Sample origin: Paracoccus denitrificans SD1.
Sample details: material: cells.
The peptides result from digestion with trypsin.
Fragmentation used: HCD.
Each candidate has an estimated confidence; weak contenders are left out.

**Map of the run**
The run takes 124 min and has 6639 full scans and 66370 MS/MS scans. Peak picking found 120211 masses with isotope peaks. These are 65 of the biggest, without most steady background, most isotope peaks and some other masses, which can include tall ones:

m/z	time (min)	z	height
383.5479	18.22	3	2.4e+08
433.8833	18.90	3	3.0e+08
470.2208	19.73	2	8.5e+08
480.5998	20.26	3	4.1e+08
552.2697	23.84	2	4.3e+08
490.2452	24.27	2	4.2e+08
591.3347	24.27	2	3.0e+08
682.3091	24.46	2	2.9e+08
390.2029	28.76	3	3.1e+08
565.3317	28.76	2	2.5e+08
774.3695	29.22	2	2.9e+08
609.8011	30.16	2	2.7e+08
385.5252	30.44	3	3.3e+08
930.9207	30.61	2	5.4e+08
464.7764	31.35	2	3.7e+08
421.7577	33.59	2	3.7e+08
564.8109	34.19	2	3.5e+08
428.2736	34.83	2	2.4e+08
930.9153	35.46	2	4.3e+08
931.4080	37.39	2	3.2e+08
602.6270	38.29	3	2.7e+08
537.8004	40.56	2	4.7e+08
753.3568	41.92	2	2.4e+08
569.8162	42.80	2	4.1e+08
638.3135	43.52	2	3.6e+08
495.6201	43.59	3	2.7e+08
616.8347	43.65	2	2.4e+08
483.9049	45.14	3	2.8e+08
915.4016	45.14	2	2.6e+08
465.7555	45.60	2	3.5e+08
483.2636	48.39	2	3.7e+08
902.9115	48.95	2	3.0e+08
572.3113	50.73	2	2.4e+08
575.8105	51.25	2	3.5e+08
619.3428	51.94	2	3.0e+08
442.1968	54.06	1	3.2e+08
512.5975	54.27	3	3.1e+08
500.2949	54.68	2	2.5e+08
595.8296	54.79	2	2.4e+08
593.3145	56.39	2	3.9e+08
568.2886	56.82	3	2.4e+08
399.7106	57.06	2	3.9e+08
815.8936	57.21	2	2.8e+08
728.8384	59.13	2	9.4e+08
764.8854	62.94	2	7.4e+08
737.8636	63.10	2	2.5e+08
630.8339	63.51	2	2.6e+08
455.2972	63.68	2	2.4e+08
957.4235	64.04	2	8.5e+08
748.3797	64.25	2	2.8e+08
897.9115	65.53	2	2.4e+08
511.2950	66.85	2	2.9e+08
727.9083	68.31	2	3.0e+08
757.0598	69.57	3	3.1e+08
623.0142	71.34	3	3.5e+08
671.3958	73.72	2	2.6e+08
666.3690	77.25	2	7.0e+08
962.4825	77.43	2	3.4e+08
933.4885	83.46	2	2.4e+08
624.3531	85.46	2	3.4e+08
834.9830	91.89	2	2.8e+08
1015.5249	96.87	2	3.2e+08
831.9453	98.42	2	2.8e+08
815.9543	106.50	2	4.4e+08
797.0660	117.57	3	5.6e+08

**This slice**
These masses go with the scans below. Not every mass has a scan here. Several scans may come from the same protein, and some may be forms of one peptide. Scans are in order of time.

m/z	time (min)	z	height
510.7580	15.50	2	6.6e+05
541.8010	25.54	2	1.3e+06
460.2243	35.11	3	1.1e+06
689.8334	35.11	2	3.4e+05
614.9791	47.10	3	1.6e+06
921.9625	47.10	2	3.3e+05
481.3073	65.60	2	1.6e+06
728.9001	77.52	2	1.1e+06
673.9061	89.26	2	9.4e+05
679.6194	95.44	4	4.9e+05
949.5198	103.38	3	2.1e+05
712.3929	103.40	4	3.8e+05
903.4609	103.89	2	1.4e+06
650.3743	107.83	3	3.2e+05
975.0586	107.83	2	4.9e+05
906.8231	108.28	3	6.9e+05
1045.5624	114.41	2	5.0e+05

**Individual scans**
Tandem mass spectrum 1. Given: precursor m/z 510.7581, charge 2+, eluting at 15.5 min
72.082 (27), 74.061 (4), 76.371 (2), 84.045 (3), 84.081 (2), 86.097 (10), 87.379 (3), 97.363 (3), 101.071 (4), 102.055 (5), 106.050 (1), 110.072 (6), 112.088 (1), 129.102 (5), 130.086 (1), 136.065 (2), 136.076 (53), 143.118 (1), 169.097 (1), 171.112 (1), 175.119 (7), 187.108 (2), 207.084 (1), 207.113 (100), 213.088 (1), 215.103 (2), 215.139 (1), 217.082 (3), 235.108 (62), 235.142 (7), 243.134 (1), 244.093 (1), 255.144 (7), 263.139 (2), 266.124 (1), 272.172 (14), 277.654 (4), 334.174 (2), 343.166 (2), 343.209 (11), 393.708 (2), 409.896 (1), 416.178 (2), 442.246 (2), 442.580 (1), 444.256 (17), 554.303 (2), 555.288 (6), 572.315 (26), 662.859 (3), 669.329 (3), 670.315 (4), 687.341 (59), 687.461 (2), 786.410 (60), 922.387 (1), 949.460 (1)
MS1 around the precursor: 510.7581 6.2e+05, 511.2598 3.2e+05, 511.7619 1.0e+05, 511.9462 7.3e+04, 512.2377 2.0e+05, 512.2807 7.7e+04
Assignments: [(175.119, "y(1)"), (272.172, "y(2)"), (343.209, "y(3)"), (444.256, "y(4)"), (572.315, "y(5)"), (687.341, "y(6)"), (786.410, "y(7)"), (393.708, "y(7) 2+"), (235.108, "b(2)"), (334.174, "b(3)"), (255.144, "y(2)-NH3"), (554.303, "y(5)-H2O"), (555.288, "y(5)-NH3"), (277.654, "y(5)-H2O 2+"), (669.329, "y(6)-H2O"), (670.315, "y(6)-NH3"), (207.113, "a(2)"), (169.097, "internal AP"), (187.108, "internal VD-CO"), (215.103, "internal VD"), (235.142, "internal YV-CO"), (244.093, "internal DQ"), (263.139, "internal YV"), (416.178, "internal DQTA"), (72.082, "Imm-V"), (74.061, "Imm-T"), (84.045, "Imm-Q-NH3"), (101.071, "Imm-Q"), (112.088, "Imm-R-NH3"), (136.076, "Imm-Y")]
Candidates:
  AYVDQTAPR (confidence 99%)

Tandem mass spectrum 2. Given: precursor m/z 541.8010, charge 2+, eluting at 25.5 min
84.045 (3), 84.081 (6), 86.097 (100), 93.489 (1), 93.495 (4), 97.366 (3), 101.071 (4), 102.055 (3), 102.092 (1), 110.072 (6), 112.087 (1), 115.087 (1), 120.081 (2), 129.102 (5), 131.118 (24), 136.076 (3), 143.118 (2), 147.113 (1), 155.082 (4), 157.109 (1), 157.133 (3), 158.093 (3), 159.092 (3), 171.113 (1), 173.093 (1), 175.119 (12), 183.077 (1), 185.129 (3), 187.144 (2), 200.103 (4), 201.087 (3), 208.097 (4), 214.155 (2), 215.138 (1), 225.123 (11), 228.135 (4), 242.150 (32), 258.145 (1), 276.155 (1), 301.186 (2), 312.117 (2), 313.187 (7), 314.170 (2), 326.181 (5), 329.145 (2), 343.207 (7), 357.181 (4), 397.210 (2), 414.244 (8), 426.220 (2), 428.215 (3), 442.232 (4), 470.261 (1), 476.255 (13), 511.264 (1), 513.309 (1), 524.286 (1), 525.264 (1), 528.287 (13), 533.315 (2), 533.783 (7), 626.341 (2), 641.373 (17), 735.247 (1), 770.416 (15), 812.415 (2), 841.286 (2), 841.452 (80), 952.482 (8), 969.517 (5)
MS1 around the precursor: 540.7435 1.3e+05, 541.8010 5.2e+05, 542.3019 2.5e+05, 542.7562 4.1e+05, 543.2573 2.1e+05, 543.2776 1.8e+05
Assignments: [(175.119, "y(1)"), (343.207, "y(3)"), (414.244, "y(4)"), (528.287, "y(5)"), (641.373, "y(6)"), (770.416, "y(7)"), (841.452, "y(8)"), (969.517, "y(9)"), (242.150, "b(2)"), (313.187, "b(3)"), (442.232, "b(4)"), (157.109, "y(1)-H2O"), (158.093, "y(1)-NH3"), (326.181, "y(3)-NH3"), (511.264, "y(5)-NH3"), (952.482, "y(9)-NH3"), (476.255, "y(9)-H2O 2+"), (225.123, "b(2)-NH3"), (214.155, "a(2)"), (173.093, "internal AE-CO"), (183.077, "internal AE-H2O"), (200.103, "internal QA"), (201.087, "internal AE"), (228.135, "internal LN"), (314.170, "internal AEL"), (329.145, "internal QAE"), (428.215, "internal AELN"), (84.045, "Imm-E-H2O"), (86.097, "Imm-L/I"), (101.071, "Imm-Q"), (102.055, "Imm-E"), (112.087, "Imm-R-NH3")]
Candidates:
  IQAELNAPAR (confidence 99%)

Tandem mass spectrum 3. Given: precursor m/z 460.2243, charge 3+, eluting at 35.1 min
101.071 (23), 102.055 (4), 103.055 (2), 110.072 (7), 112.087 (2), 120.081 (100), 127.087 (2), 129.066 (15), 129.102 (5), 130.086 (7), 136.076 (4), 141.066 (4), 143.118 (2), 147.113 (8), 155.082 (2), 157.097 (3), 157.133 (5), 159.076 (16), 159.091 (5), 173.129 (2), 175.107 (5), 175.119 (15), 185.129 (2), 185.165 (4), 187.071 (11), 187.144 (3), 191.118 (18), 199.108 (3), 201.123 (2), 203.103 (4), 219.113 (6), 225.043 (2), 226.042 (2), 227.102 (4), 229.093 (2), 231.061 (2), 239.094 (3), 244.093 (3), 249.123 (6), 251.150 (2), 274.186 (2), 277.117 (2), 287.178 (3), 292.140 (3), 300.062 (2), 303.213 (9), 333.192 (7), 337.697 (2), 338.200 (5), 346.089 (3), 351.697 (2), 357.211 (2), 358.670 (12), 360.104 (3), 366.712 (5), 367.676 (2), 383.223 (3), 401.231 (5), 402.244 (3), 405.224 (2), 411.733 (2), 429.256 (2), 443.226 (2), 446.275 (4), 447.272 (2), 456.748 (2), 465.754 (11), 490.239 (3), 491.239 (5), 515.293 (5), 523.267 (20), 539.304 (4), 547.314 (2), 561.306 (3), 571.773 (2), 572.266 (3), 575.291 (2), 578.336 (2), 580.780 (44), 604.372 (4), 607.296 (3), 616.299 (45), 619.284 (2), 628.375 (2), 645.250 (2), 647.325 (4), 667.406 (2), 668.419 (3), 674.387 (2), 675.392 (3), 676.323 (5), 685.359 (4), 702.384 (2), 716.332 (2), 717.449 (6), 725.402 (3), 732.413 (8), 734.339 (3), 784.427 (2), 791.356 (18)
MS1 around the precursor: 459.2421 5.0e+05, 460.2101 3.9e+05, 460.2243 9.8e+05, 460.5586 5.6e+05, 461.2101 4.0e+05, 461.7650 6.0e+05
Assignments: [(175.119, "y(1)"), (287.178, "y(4) 2+"), (702.384, "y(5)"), (351.697, "y(5) 2+"), (401.231, "y(6) 2+"), (465.754, "y(7) 2+"), (523.267, "y(8) 2+"), (580.780, "y(9) 2+"), (616.299, "y(10) 2+"), (219.113, "b(2)"), (685.359, "y(5)-NH3"), (784.427, "y(6)-NH3"), (456.748, "y(7)-H2O 2+"), (571.773, "y(9)-H2O 2+"), (572.266, "y(9)-NH3 2+"), (607.296, "y(10)-H2O 2+"), (191.118, "a(2)"), (159.076, "internal AD-CO"), (187.071, "internal AD"), (231.061, "internal DD"), (360.104, "internal DDE"), (102.055, "Imm-E"), (112.087, "Imm-R-NH3"), (120.081, "Imm-F")]
Candidates:
  FADDEVEELRR (confidence 99%)

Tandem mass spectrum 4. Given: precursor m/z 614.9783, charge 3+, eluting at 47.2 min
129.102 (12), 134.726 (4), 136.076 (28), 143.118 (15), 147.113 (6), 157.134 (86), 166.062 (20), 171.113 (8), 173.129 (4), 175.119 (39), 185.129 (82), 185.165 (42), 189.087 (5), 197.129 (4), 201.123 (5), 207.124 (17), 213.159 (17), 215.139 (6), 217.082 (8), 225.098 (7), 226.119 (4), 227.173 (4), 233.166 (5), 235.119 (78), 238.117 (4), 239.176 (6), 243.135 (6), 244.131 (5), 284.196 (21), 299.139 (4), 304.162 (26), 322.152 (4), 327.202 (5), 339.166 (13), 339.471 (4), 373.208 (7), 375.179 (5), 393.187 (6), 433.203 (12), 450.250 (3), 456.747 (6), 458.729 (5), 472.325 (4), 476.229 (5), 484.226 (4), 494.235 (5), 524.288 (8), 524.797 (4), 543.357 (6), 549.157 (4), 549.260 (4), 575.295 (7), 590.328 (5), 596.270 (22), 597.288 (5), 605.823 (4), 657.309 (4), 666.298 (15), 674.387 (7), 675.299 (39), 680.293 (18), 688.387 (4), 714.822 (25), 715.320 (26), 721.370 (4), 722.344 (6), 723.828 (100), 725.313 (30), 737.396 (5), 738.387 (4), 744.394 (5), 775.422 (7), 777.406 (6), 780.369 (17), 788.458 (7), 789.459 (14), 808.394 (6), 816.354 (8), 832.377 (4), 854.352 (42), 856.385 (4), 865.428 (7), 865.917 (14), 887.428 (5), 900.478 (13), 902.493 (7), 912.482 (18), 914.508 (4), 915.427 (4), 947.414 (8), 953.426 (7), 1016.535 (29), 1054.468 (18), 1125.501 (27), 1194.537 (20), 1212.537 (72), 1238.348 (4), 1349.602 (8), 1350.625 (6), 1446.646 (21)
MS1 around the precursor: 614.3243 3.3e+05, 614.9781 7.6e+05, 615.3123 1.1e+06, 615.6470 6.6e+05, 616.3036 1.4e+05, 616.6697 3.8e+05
Assignments: [(175.119, "y(1)"), (304.162, "y(2)"), (433.203, "y(3)"), (596.270, "y(4)"), (725.313, "y(5)"), (854.352, "y(6)"), (953.426, "y(7)"), (1054.468, "y(8)"), (1125.501, "y(9)"), (1212.537, "y(10)"), (1349.602, "y(11)"), (675.299, "y(11) 2+"), (1446.646, "y(12)"), (723.828, "y(12) 2+"), (780.369, "y(13) 2+"), (865.428, "y(15) 2+"), (185.129, "b(2)"), (284.196, "b(3)"), (789.459, "b(8)"), (1194.537, "y(10)-H2O"), (666.298, "y(11)-H2O 2+"), (714.822, "y(12)-H2O 2+"), (715.320, "y(12)-NH3 2+"), (157.134, "a(2)"), (143.118, "internal AV-CO"), (171.113, "internal AV"), (173.129, "internal TV-CO"), (185.165, "internal VI-CO"), (201.123, "internal TV"), (207.124, "internal PH-CO"), (213.159, "internal VI"), (225.098, "internal HS"), (235.119, "internal PH"), (322.152, "internal PHS"), (393.187, "internal PHSA"), (494.235, "internal PHSAT"), (136.076, "Imm-Y")]
Candidates:
  LAVIPHSATVEEYEER (confidence 99%)

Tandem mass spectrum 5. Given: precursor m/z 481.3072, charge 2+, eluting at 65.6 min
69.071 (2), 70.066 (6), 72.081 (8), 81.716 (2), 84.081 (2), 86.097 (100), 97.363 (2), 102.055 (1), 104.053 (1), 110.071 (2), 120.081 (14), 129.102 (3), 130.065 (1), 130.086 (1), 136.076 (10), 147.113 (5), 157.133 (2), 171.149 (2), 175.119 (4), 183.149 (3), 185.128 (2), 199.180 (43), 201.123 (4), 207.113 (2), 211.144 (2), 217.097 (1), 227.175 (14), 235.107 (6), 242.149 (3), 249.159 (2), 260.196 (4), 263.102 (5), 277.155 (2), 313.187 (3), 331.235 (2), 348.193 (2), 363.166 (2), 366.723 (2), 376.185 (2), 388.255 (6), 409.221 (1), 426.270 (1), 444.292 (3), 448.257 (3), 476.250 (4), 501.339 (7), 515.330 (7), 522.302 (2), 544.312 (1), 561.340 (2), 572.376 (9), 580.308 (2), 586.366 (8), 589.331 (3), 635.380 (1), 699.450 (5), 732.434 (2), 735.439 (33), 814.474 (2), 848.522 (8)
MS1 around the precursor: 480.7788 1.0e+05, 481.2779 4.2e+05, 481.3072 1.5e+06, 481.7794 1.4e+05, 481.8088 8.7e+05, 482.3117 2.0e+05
Assignments: [(147.113, "y(1)"), (260.196, "y(2)"), (331.235, "y(3)"), (388.255, "y(4)"), (501.339, "y(5)"), (572.376, "y(6)"), (735.439, "y(7)"), (848.522, "y(8)"), (227.175, "b(2)"), (129.102, "y(1)-H2O"), (130.086, "y(1)-NH3"), (199.180, "a(2)"), (157.133, "internal AL-CO"), (185.128, "internal AL"), (207.113, "internal YA-CO"), (235.107, "internal YA"), (242.149, "internal ALG"), (249.159, "internal LY-CO"), (277.155, "internal LY"), (313.187, "internal ALGA"), (348.193, "internal LYA"), (84.081, "Imm-K-NH3"), (86.097, "Imm-L/I"), (136.076, "Imm-Y")]
Candidates:
  ILYALGALK (confidence 99%)

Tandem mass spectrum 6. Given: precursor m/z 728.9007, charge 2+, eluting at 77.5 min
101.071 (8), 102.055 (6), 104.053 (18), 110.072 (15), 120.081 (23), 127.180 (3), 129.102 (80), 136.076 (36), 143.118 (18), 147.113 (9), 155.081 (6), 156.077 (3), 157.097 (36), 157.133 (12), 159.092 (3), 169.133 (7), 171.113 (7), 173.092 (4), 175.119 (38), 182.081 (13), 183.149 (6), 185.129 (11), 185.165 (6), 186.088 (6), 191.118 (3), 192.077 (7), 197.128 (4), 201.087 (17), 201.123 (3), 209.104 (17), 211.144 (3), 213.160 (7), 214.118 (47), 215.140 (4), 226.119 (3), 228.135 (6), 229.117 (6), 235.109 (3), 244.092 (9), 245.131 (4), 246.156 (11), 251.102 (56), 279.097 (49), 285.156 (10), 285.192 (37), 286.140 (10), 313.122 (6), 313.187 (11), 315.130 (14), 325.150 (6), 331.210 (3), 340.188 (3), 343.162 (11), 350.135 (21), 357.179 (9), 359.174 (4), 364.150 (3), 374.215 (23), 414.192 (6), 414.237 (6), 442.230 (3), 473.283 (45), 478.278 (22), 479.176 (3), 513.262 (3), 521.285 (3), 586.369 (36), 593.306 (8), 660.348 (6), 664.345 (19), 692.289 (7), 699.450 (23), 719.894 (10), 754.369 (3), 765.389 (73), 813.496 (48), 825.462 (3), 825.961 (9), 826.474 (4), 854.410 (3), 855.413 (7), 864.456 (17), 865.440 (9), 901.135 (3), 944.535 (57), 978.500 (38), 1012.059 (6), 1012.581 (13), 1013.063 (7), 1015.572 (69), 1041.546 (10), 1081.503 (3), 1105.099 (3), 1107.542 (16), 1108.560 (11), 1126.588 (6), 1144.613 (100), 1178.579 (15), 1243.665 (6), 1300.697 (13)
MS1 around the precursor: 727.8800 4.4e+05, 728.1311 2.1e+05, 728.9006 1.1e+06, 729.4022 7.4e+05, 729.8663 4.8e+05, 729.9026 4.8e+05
Assignments: [(175.119, "y(1)"), (246.156, "y(2)"), (374.215, "y(3)"), (473.283, "y(4)"), (586.369, "y(5)"), (699.450, "y(6)"), (813.496, "y(7)"), (944.535, "y(8)"), (1015.572, "y(9)"), (1144.613, "y(10)"), (1300.697, "y(12)"), (157.097, "b(2)"), (214.118, "b(3)"), (313.187, "b(4)"), (442.230, "b(5)"), (513.262, "b(6)"), (854.410, "b(9)-NH3"), (129.102, "a(2)"), (285.192, "a(4)"), (414.237, "a(5)"), (719.894, "precursor-H2O 2+"), (173.092, "internal EA-CO"), (185.165, "internal IV-CO"), (201.087, "internal EA"), (201.123, "internal VE-CO"), (213.160, "internal IV"), (228.135, "internal NL"), (229.117, "internal VE"), (286.140, "internal GVE"), (357.179, "internal GVEA"), (359.174, "internal MNL"), (101.071, "Imm-Q"), (102.055, "Imm-E"), (104.053, "Imm-M")]
Candidates:
  GVGVEAMNLIVQAR (confidence 99%)
Probable co-eluting peptide: DYAENVTADFGVR (2+, m/z 728.84): b(2) 279.097, y(3) 331.210, b(3) 350.135, y(4) 478.278, b(4) 479.176, y(5) 593.306, y(6) 664.345, b(6) 692.289, y(7) 765.389, y(8) 864.456, y(9) 978.500, y(10) 1107.542, y(11) 1178.579

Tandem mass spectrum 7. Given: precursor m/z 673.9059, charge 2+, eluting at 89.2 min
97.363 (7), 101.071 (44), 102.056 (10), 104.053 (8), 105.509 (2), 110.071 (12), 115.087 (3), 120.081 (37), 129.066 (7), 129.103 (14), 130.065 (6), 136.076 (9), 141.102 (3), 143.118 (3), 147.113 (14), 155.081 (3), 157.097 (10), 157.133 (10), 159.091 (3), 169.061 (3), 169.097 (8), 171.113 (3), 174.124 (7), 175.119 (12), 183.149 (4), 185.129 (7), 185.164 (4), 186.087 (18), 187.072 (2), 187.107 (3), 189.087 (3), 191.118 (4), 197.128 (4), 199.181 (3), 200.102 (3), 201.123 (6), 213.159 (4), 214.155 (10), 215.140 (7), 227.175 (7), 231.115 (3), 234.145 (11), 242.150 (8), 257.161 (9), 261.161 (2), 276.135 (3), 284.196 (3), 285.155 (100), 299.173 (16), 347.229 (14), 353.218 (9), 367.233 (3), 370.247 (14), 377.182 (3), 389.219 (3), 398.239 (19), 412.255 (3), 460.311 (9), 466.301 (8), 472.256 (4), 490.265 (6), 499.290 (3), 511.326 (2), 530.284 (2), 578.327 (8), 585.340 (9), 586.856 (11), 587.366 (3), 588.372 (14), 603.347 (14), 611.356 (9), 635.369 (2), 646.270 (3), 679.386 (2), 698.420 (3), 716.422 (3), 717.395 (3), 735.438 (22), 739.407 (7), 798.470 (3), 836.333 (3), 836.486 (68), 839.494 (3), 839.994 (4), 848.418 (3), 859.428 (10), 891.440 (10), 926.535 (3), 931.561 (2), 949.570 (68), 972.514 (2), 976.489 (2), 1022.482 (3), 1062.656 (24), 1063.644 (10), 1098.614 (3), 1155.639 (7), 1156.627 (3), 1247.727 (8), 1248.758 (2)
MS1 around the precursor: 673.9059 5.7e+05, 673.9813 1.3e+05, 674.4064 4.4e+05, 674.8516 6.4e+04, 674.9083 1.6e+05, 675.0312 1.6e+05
Assignments: [(147.113, "y(1)"), (234.145, "y(2)"), (347.229, "y(3)"), (460.311, "y(4)"), (588.372, "y(6)"), (735.438, "y(7)"), (836.486, "y(8)"), (949.570, "y(9)"), (1062.656, "y(10)"), (1247.727, "y(12)"), (157.097, "b(2)"), (285.155, "b(3)"), (398.239, "b(4)"), (511.326, "b(5)"), (931.561, "y(9)-H2O"), (586.856, "y(11)-H2O 2+"), (129.103, "a(2)"), (257.161, "a(3)"), (370.247, "a(4)"), (129.066, "internal GA"), (157.133, "internal AL-CO"), (185.129, "internal AL"), (186.087, "internal GQ"), (197.128, "internal IT-H2O"), (199.181, "internal II-CO"), (201.123, "internal LS"), (214.155, "internal QI-CO"), (215.140, "internal IT"), (227.175, "internal II"), (242.150, "internal QI"), (276.135, "internal FGA"), (299.173, "internal GQI"), (377.182, "internal TFGA"), (389.219, "internal FGAL"), (412.255, "internal GQII"), (101.071, "Imm-Q"), (120.081, "Imm-F")]
Candidates:
  VGQIITFGALLSK (confidence 99%)

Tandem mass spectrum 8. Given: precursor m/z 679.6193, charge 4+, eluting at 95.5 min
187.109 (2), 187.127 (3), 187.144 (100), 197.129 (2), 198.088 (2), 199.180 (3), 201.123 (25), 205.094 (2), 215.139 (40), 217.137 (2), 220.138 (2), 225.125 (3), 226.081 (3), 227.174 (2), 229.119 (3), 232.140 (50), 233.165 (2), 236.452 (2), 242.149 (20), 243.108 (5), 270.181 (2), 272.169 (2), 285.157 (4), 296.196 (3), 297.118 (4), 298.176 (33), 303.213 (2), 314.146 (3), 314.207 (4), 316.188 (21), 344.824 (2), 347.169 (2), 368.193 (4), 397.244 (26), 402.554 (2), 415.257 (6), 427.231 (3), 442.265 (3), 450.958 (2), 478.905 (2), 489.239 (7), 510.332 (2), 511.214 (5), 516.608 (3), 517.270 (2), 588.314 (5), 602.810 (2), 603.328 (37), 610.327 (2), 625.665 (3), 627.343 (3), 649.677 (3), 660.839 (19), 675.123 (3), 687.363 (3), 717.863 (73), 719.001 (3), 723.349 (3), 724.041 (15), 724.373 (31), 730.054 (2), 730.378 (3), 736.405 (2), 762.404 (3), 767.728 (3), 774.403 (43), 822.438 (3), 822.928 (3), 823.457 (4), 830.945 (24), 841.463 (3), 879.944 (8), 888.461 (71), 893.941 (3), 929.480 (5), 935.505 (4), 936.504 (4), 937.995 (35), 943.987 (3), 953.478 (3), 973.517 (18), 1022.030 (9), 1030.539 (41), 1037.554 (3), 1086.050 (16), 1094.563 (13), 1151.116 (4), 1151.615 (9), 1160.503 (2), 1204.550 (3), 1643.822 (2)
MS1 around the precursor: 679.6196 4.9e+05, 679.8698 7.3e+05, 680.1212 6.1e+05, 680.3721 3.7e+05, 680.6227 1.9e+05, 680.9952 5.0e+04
Assignments: [(232.140, "y(2)"), (347.169, "y(3)"), (489.239, "y(5)"), (588.314, "y(6)"), (935.505, "y(9)"), (603.328, "y(12) 2+"), (402.554, "y(12) 3+"), (660.839, "y(13) 2+"), (717.863, "y(14) 2+"), (478.905, "y(14) 3+"), (774.403, "y(15) 2+"), (516.608, "y(15) 3+"), (830.945, "y(16) 2+"), (888.461, "y(17) 2+"), (937.995, "y(18) 2+"), (625.665, "y(18) 3+"), (973.517, "y(19) 2+"), (1030.539, "y(20) 2+"), (687.363, "y(20) 3+"), (1094.563, "y(21) 2+"), (730.054, "y(21) 3+"), (1151.116, "y(22) 2+"), (767.728, "y(22) 3+"), (215.139, "b(2)"), (316.188, "b(3)"), (415.257, "b(4)"), (841.463, "b(8)"), (822.438, "y(16)-NH3 2+"), (879.944, "y(17)-NH3 2+"), (929.480, "y(18)-NH3 2+"), (1022.030, "y(20)-NH3 2+"), (1086.050, "y(21)-NH3 2+"), (197.129, "b(2)-H2O"), (298.176, "b(3)-H2O"), (397.244, "b(4)-H2O"), (510.332, "b(5)-H2O"), (823.457, "b(8)-H2O"), (1037.554, "b(10)-H2O"), (1151.615, "b(11)-NH3"), (187.144, "a(2)"), (675.123, "precursor-H2O 4+"), (199.180, "internal LI-CO"), (201.123, "internal TV"), (227.174, "internal LI"), (229.119, "internal DL"), (242.149, "internal IQ"), (243.108, "internal QN"), (285.157, "internal NAV"), (296.196, "internal LTV-H2O"), (314.146, "internal QNA"), (314.207, "internal LTV"), (427.231, "internal IQNA"), (442.265, "internal TVIQ"), (936.504, "y(9) M+1")]
Candidates:
  TLTVIQNAVDLINDGGRPLHVAADGR (confidence 99%)

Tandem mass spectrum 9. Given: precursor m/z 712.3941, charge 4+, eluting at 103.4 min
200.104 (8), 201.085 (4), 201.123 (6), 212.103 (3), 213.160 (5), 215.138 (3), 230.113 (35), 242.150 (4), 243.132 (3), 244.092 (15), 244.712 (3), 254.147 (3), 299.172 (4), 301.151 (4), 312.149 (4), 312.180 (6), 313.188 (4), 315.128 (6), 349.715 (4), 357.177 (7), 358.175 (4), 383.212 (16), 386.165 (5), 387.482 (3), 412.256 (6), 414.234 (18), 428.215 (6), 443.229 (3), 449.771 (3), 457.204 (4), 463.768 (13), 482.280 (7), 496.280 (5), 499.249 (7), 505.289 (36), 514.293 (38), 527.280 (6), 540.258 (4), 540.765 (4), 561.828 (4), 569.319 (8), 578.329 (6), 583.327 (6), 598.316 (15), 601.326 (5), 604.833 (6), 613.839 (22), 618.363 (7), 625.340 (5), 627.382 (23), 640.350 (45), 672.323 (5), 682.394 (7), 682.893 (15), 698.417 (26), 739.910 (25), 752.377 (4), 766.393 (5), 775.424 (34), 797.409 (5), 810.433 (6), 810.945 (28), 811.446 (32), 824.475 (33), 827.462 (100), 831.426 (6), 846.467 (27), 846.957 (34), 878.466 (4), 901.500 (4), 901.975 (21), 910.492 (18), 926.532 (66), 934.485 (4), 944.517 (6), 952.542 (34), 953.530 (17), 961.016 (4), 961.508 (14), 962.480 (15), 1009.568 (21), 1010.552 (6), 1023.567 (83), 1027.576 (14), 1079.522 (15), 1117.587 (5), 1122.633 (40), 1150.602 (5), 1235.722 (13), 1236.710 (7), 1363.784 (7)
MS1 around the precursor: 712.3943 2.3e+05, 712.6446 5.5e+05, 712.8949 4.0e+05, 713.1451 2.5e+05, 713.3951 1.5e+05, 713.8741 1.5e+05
Assignments: [(312.180, "y(2)"), (383.212, "y(3)"), (482.280, "y(4)"), (583.327, "y(5)"), (640.350, "y(6)"), (824.475, "y(8)"), (952.542, "y(9)"), (1023.567, "y(10)"), (1122.633, "y(11)"), (561.828, "y(11) 2+"), (1235.722, "y(12)"), (618.363, "y(12) 2+"), (1363.784, "y(14)"), (682.394, "y(14) 2+"), (739.910, "y(15) 2+"), (775.424, "y(16) 2+"), (810.945, "y(17) 2+"), (846.467, "y(18) 2+"), (910.492, "y(19) 2+"), (961.016, "y(20) 2+"), (1010.552, "y(21) 2+"), (514.293, "b(5)"), (627.382, "b(6)"), (698.417, "b(7)"), (349.715, "b(7) 2+"), (827.462, "b(8)"), (414.234, "b(8) 2+"), (926.532, "b(9)"), (463.768, "b(9) 2+"), (1027.576, "b(10)"), (578.329, "b(11) 2+"), (613.839, "b(12) 2+"), (901.500, "y(19)-H2O 2+"), (901.975, "y(19)-NH3 2+"), (496.280, "b(5)-H2O"), (810.433, "b(8)-NH3"), (1009.568, "b(10)-H2O"), (505.289, "b(10)-H2O 2+"), (569.319, "b(11)-H2O 2+"), (604.833, "b(12)-H2O 2+"), (797.409, "b(17)-H2O 2+"), (200.104, "internal QA"), (201.085, "internal AE"), (201.123, "internal VT"), (212.103, "internal QT-H2O"), (213.160, "internal LV"), (215.138, "internal TL"), (230.113, "internal QT"), (242.150, "internal QL"), (244.092, "internal ADG"), (299.172, "internal VAQ"), (301.151, "internal TQA"), (313.188, "internal AQL"), (315.128, "internal AADG"), (357.177, "internal DGAL"), (412.256, "internal LVAQ"), (811.446, "y(17) 2+ M+1")]
Candidates:
  KGVQTLAEVTQAAADGALVAQLAGTVAHR (confidence 99%)

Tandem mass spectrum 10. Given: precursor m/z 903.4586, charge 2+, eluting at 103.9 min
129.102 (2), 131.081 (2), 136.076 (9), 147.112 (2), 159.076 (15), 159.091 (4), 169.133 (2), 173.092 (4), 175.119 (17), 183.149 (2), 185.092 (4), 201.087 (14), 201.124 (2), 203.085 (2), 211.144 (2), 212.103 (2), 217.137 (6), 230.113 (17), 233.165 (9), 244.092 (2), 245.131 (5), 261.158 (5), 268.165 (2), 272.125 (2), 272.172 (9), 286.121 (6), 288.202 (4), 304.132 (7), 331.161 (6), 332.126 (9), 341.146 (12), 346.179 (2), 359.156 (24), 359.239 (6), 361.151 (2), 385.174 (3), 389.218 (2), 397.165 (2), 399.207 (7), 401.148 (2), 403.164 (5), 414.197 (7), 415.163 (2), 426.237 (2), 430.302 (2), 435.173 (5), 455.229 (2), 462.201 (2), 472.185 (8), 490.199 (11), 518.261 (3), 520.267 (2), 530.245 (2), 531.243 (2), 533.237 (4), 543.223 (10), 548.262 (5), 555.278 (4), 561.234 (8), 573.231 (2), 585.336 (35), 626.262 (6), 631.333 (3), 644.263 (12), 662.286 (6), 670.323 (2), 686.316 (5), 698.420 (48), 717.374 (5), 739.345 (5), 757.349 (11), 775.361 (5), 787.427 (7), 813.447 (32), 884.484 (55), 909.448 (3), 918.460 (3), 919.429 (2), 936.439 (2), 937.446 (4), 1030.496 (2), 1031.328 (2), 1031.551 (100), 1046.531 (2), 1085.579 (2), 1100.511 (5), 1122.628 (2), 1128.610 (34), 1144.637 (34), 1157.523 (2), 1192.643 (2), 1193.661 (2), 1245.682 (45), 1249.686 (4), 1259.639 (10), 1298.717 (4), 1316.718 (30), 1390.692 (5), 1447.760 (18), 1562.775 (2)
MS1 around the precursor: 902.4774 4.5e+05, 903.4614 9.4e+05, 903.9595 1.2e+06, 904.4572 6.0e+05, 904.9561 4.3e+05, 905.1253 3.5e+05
Assignments: [(175.119, "y(1)"), (288.202, "y(2)"), (359.239, "y(3)"), (585.336, "y(5)"), (698.420, "y(6)"), (813.447, "y(7)"), (884.484, "y(8)"), (1031.551, "y(9)"), (1144.637, "y(10)"), (1245.682, "y(11)"), (1316.718, "y(12)"), (1447.760, "y(13)"), (159.076, "b(2)"), (230.113, "b(3)"), (359.156, "b(4)"), (490.199, "b(5)"), (561.234, "b(6)"), (662.286, "b(7)"), (775.361, "b(8)"), (1298.717, "y(12)-H2O"), (212.103, "b(3)-H2O"), (341.146, "b(4)-H2O"), (472.185, "b(5)-H2O"), (543.223, "b(6)-H2O"), (757.349, "b(8)-H2O"), (131.081, "a(2)"), (331.161, "a(4)"), (462.201, "a(5)"), (533.237, "a(6)"), (173.092, "internal AT"), (183.149, "internal LP-CO"), (201.087, "internal AE"), (203.085, "internal MA"), (211.144, "internal LP"), (233.165, "internal LF-CO"), (261.158, "internal LF"), (272.125, "internal AAE"), (286.121, "internal MAT-H2O"), (304.132, "internal MAT"), (332.126, "internal AEM"), (403.164, "internal AAEM")]
Candidates:
  SAAEMATLFADLPEAIR (confidence 99%)

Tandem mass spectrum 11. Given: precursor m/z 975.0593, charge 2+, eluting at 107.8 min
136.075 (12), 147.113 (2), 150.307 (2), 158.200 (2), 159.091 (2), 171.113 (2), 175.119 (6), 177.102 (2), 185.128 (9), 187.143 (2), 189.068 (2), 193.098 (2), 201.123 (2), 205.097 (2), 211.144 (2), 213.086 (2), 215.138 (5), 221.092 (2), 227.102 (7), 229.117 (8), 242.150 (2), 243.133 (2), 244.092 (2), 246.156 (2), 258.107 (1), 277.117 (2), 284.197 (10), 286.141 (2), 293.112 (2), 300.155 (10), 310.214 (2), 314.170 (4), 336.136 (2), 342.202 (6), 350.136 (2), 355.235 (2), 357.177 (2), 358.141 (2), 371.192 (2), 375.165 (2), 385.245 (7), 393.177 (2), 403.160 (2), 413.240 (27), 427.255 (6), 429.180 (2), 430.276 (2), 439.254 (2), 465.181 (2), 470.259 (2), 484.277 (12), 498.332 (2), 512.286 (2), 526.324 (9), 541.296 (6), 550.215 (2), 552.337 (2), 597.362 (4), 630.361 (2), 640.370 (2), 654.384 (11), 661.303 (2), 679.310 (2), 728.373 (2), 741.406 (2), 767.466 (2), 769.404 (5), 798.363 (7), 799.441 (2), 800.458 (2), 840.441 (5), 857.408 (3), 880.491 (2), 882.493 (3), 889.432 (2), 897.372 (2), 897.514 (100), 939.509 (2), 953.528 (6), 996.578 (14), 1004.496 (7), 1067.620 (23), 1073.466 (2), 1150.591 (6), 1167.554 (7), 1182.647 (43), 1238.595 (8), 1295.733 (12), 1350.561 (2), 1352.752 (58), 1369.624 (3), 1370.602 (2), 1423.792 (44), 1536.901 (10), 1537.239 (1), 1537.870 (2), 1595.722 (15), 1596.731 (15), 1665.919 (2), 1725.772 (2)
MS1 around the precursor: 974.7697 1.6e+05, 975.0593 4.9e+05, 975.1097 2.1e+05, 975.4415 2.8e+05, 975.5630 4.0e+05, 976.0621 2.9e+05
Assignments: [(175.119, "y(1)"), (246.156, "y(2)"), (430.276, "y(4)"), (630.361, "y(6)"), (800.458, "y(8)"), (897.514, "y(9)"), (996.578, "y(10)"), (1067.620, "y(11)"), (1182.647, "y(12)"), (1295.733, "y(13)"), (1352.752, "y(14)"), (1423.792, "y(15)"), (1665.919, "y(17)"), (185.128, "b(2)"), (284.197, "b(3)"), (413.240, "b(4)"), (526.324, "b(5)"), (597.362, "b(6)"), (654.384, "b(7)"), (767.466, "b(8)"), (882.493, "b(9)"), (953.528, "b(10)"), (880.491, "y(9)-NH3"), (385.245, "a(4)"), (498.332, "a(5)"), (171.113, "internal AV"), (201.123, "internal VE-CO"), (215.138, "internal EI-CO"), (229.117, "internal VE"), (242.150, "internal IAG"), (243.133, "internal EI"), (286.141, "internal GLD"), (300.155, "internal AVE"), (314.170, "internal EIA"), (342.202, "internal VEI"), (355.235, "internal IAGL"), (357.177, "internal AGLD"), (371.192, "internal EIAG")]
Candidates:
  LAVEIAGLDAVPGIAEALAR (confidence 99%)

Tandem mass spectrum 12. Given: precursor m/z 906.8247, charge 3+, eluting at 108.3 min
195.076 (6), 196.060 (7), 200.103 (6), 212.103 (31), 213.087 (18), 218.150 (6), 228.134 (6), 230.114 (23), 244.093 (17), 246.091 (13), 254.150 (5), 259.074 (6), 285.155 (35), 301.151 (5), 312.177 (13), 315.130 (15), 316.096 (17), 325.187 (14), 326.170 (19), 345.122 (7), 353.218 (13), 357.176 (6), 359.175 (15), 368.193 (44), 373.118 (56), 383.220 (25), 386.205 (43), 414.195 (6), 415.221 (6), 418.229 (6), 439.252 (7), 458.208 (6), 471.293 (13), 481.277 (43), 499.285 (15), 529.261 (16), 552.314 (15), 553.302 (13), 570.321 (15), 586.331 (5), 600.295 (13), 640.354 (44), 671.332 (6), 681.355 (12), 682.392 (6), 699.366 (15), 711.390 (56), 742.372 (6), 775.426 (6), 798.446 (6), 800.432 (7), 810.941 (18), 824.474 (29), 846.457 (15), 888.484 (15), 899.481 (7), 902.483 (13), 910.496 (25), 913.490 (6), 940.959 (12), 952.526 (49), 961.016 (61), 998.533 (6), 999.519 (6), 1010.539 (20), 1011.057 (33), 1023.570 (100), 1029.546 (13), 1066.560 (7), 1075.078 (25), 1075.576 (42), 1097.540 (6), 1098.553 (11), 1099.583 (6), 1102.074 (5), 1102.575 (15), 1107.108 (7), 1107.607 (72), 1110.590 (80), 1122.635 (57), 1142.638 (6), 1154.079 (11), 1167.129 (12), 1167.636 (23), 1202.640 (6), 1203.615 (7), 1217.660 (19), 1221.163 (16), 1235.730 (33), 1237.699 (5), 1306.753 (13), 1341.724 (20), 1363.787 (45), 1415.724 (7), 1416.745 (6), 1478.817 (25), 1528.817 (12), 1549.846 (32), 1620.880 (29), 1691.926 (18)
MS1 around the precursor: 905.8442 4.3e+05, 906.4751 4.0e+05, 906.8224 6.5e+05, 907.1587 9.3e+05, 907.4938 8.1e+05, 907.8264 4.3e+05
Compared with scan 9, this peptide measures about 128.10 Da lighter. The peaks in common include scan 9's y(14), y(14) 2+, y(16) 2+, y(17) 2+, y(18) 2+, y(19) 2+, y(20) 2+ and y(21) 2+. Moved by the same mass: scan 9's b(5) to 386.205 (b(4) here), b(6) to 499.285 (b(5) here), b(7) to 570.321 (b(6) here), b(8) to 699.366 (b(7) here), b(9) to 798.446 (b(8) here).
Assignments: [(312.177, "y(2)"), (383.220, "y(3)"), (640.354, "y(6)"), (711.390, "y(7)"), (824.474, "y(8)"), (952.526, "y(9)"), (1023.570, "y(10)"), (1122.635, "y(11)"), (1235.730, "y(12)"), (1306.753, "y(13)"), (1363.787, "y(14)"), (682.392, "y(14) 2+"), (1478.817, "y(15)"), (1549.846, "y(16)"), (775.426, "y(16) 2+"), (1620.880, "y(17)"), (810.941, "y(17) 2+"), (1691.926, "y(18)"), (846.457, "y(18) 2+"), (910.496, "y(19) 2+"), (961.016, "y(20) 2+"), (1010.539, "y(21) 2+"), (1075.078, "y(22) 2+"), (1110.590, "y(23) 2+"), (1167.129, "y(24) 2+"), (1217.660, "y(25) 2+"), (285.155, "b(3)"), (386.205, "b(4)"), (499.285, "b(5)"), (570.321, "b(6)"), (699.366, "b(7)"), (798.446, "b(8)"), (899.481, "b(9)"), (1066.560, "y(22)-NH3 2+"), (1102.074, "y(23)-NH3 2+"), (368.193, "b(4)-H2O"), (481.277, "b(5)-H2O"), (552.314, "b(6)-H2O"), (553.302, "b(6)-NH3"), (681.355, "b(7)-H2O"), (471.293, "a(5)"), (200.103, "internal QA"), (212.103, "internal QT-H2O"), (228.134, "internal VQ"), (230.114, "internal QT"), (244.093, "internal ADG"), (301.151, "internal TQA"), (315.130, "internal AADG"), (357.176, "internal DGAL"), (415.221, "internal TLAE"), (1075.576, "y(22) 2+ M+1"), (1167.636, "y(24) 2+ M+1")]
Candidates:
  GVQTLAEVTQAAADGALVAQLAGTVAHR (confidence 99%)

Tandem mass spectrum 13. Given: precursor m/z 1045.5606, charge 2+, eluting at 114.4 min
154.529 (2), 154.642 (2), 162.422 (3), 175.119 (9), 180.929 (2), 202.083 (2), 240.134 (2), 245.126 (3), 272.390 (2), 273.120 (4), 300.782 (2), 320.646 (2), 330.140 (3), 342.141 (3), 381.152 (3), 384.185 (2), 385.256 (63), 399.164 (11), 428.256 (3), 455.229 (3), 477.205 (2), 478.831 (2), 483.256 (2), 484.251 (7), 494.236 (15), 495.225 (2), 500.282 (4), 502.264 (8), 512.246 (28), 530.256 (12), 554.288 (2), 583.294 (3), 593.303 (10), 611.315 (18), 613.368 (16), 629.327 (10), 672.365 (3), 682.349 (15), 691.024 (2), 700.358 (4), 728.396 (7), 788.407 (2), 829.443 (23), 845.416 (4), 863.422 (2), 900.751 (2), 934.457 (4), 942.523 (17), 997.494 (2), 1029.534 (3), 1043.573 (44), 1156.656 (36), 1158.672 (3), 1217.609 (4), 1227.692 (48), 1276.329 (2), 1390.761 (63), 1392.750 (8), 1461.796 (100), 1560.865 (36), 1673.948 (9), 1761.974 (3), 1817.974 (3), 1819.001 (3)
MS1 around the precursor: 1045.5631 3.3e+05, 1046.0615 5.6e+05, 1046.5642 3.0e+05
Assignments: [(175.119, "y(1)"), (385.256, "y(3)"), (500.282, "y(4)"), (613.368, "y(5)"), (728.396, "y(6)"), (829.443, "y(7)"), (942.523, "y(8)"), (1043.573, "y(9)"), (1156.656, "y(10)"), (1227.692, "y(11)"), (1390.761, "y(12)"), (1461.796, "y(13)"), (1560.865, "y(14)"), (1673.948, "y(15)"), (202.083, "b(3)"), (273.120, "b(4)"), (330.140, "b(5)"), (530.256, "b(7)"), (629.327, "b(8)"), (700.358, "b(9)"), (863.422, "b(10)"), (934.457, "b(11)"), (483.256, "y(4)-NH3"), (399.164, "b(6)-H2O"), (512.246, "b(7)-H2O"), (611.315, "b(8)-H2O"), (682.349, "b(9)-H2O"), (845.416, "b(10)-H2O"), (1029.534, "b(12)-H2O"), (245.126, "a(4)"), (502.264, "a(7)"), (672.365, "a(9)")]
Candidates:
  GSGAGSLVAYALTITDLDPIR (confidence 80%)
  GSGAGSLVAYALTITDLDPLR (confidence 20%)

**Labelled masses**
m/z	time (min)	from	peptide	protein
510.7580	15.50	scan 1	AYVDQTAPR	DNA polymerase III subunit alpha (A1B2W5)
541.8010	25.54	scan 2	IQAELNAPAR	DNA polymerase III subunit alpha (A1B2W5)
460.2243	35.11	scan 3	FADDEVEELRR	DNA polymerase III subunit alpha (A1B2W5)
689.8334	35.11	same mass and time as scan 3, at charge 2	FADDEVEELRR	DNA polymerase III subunit alpha (A1B2W5)
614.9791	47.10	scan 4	LAVIPHSATVEEYEER	DNA polymerase III subunit alpha (A1B2W5)
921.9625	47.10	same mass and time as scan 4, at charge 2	LAVIPHSATVEEYEER	DNA polymerase III subunit alpha (A1B2W5)
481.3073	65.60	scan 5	ILYALGALK	DNA polymerase III subunit alpha (A1B2W5)
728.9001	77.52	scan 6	GVGVEAMNLIVQAR	DNA polymerase III subunit alpha (A1B2W5)
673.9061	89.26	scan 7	VGQIITFGALLSK	DNA polymerase III subunit alpha (A1B2W5)
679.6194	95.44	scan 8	TLTVIQNAVDLINDGGRPLHVAADGR	DNA polymerase III subunit alpha (A1B2W5)
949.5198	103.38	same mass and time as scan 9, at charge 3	KGVQTLAEVTQAAADGALVAQLAGTVAHR	DNA polymerase III subunit alpha (A1B2W5)
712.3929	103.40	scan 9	KGVQTLAEVTQAAADGALVAQLAGTVAHR	DNA polymerase III subunit alpha (A1B2W5)
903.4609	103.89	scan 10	SAAEMATLFADLPEAIR	DNA polymerase III subunit alpha (A1B2W5)
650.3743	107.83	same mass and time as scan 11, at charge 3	LAVEIAGLDAVPGIAEALAR	DNA polymerase III subunit alpha (A1B2W5)
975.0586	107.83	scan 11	LAVEIAGLDAVPGIAEALAR	DNA polymerase III subunit alpha (A1B2W5)
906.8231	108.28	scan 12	GVQTLAEVTQAAADGALVAQLAGTVAHR	DNA polymerase III subunit alpha (A1B2W5)
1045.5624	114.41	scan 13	GSGAGSLVAYALTITDLDPIR (I or L uncertain)	DNA polymerase III subunit alpha (A1B2W5)

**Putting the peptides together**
- Scans 1, 2, 3, 4, 5, 6, 7, 8, 9, 10, 11, 12 and 13: 13 peptides of DNA polymerase III subunit alpha (Pden_1762, A1B2W5). These scans cover residues 226-234, 245-261, 284-294, 304-319, 358-378, 422-434, 557-582, 832-854, 973-1001 and 1081-1110 of its 1156 residues.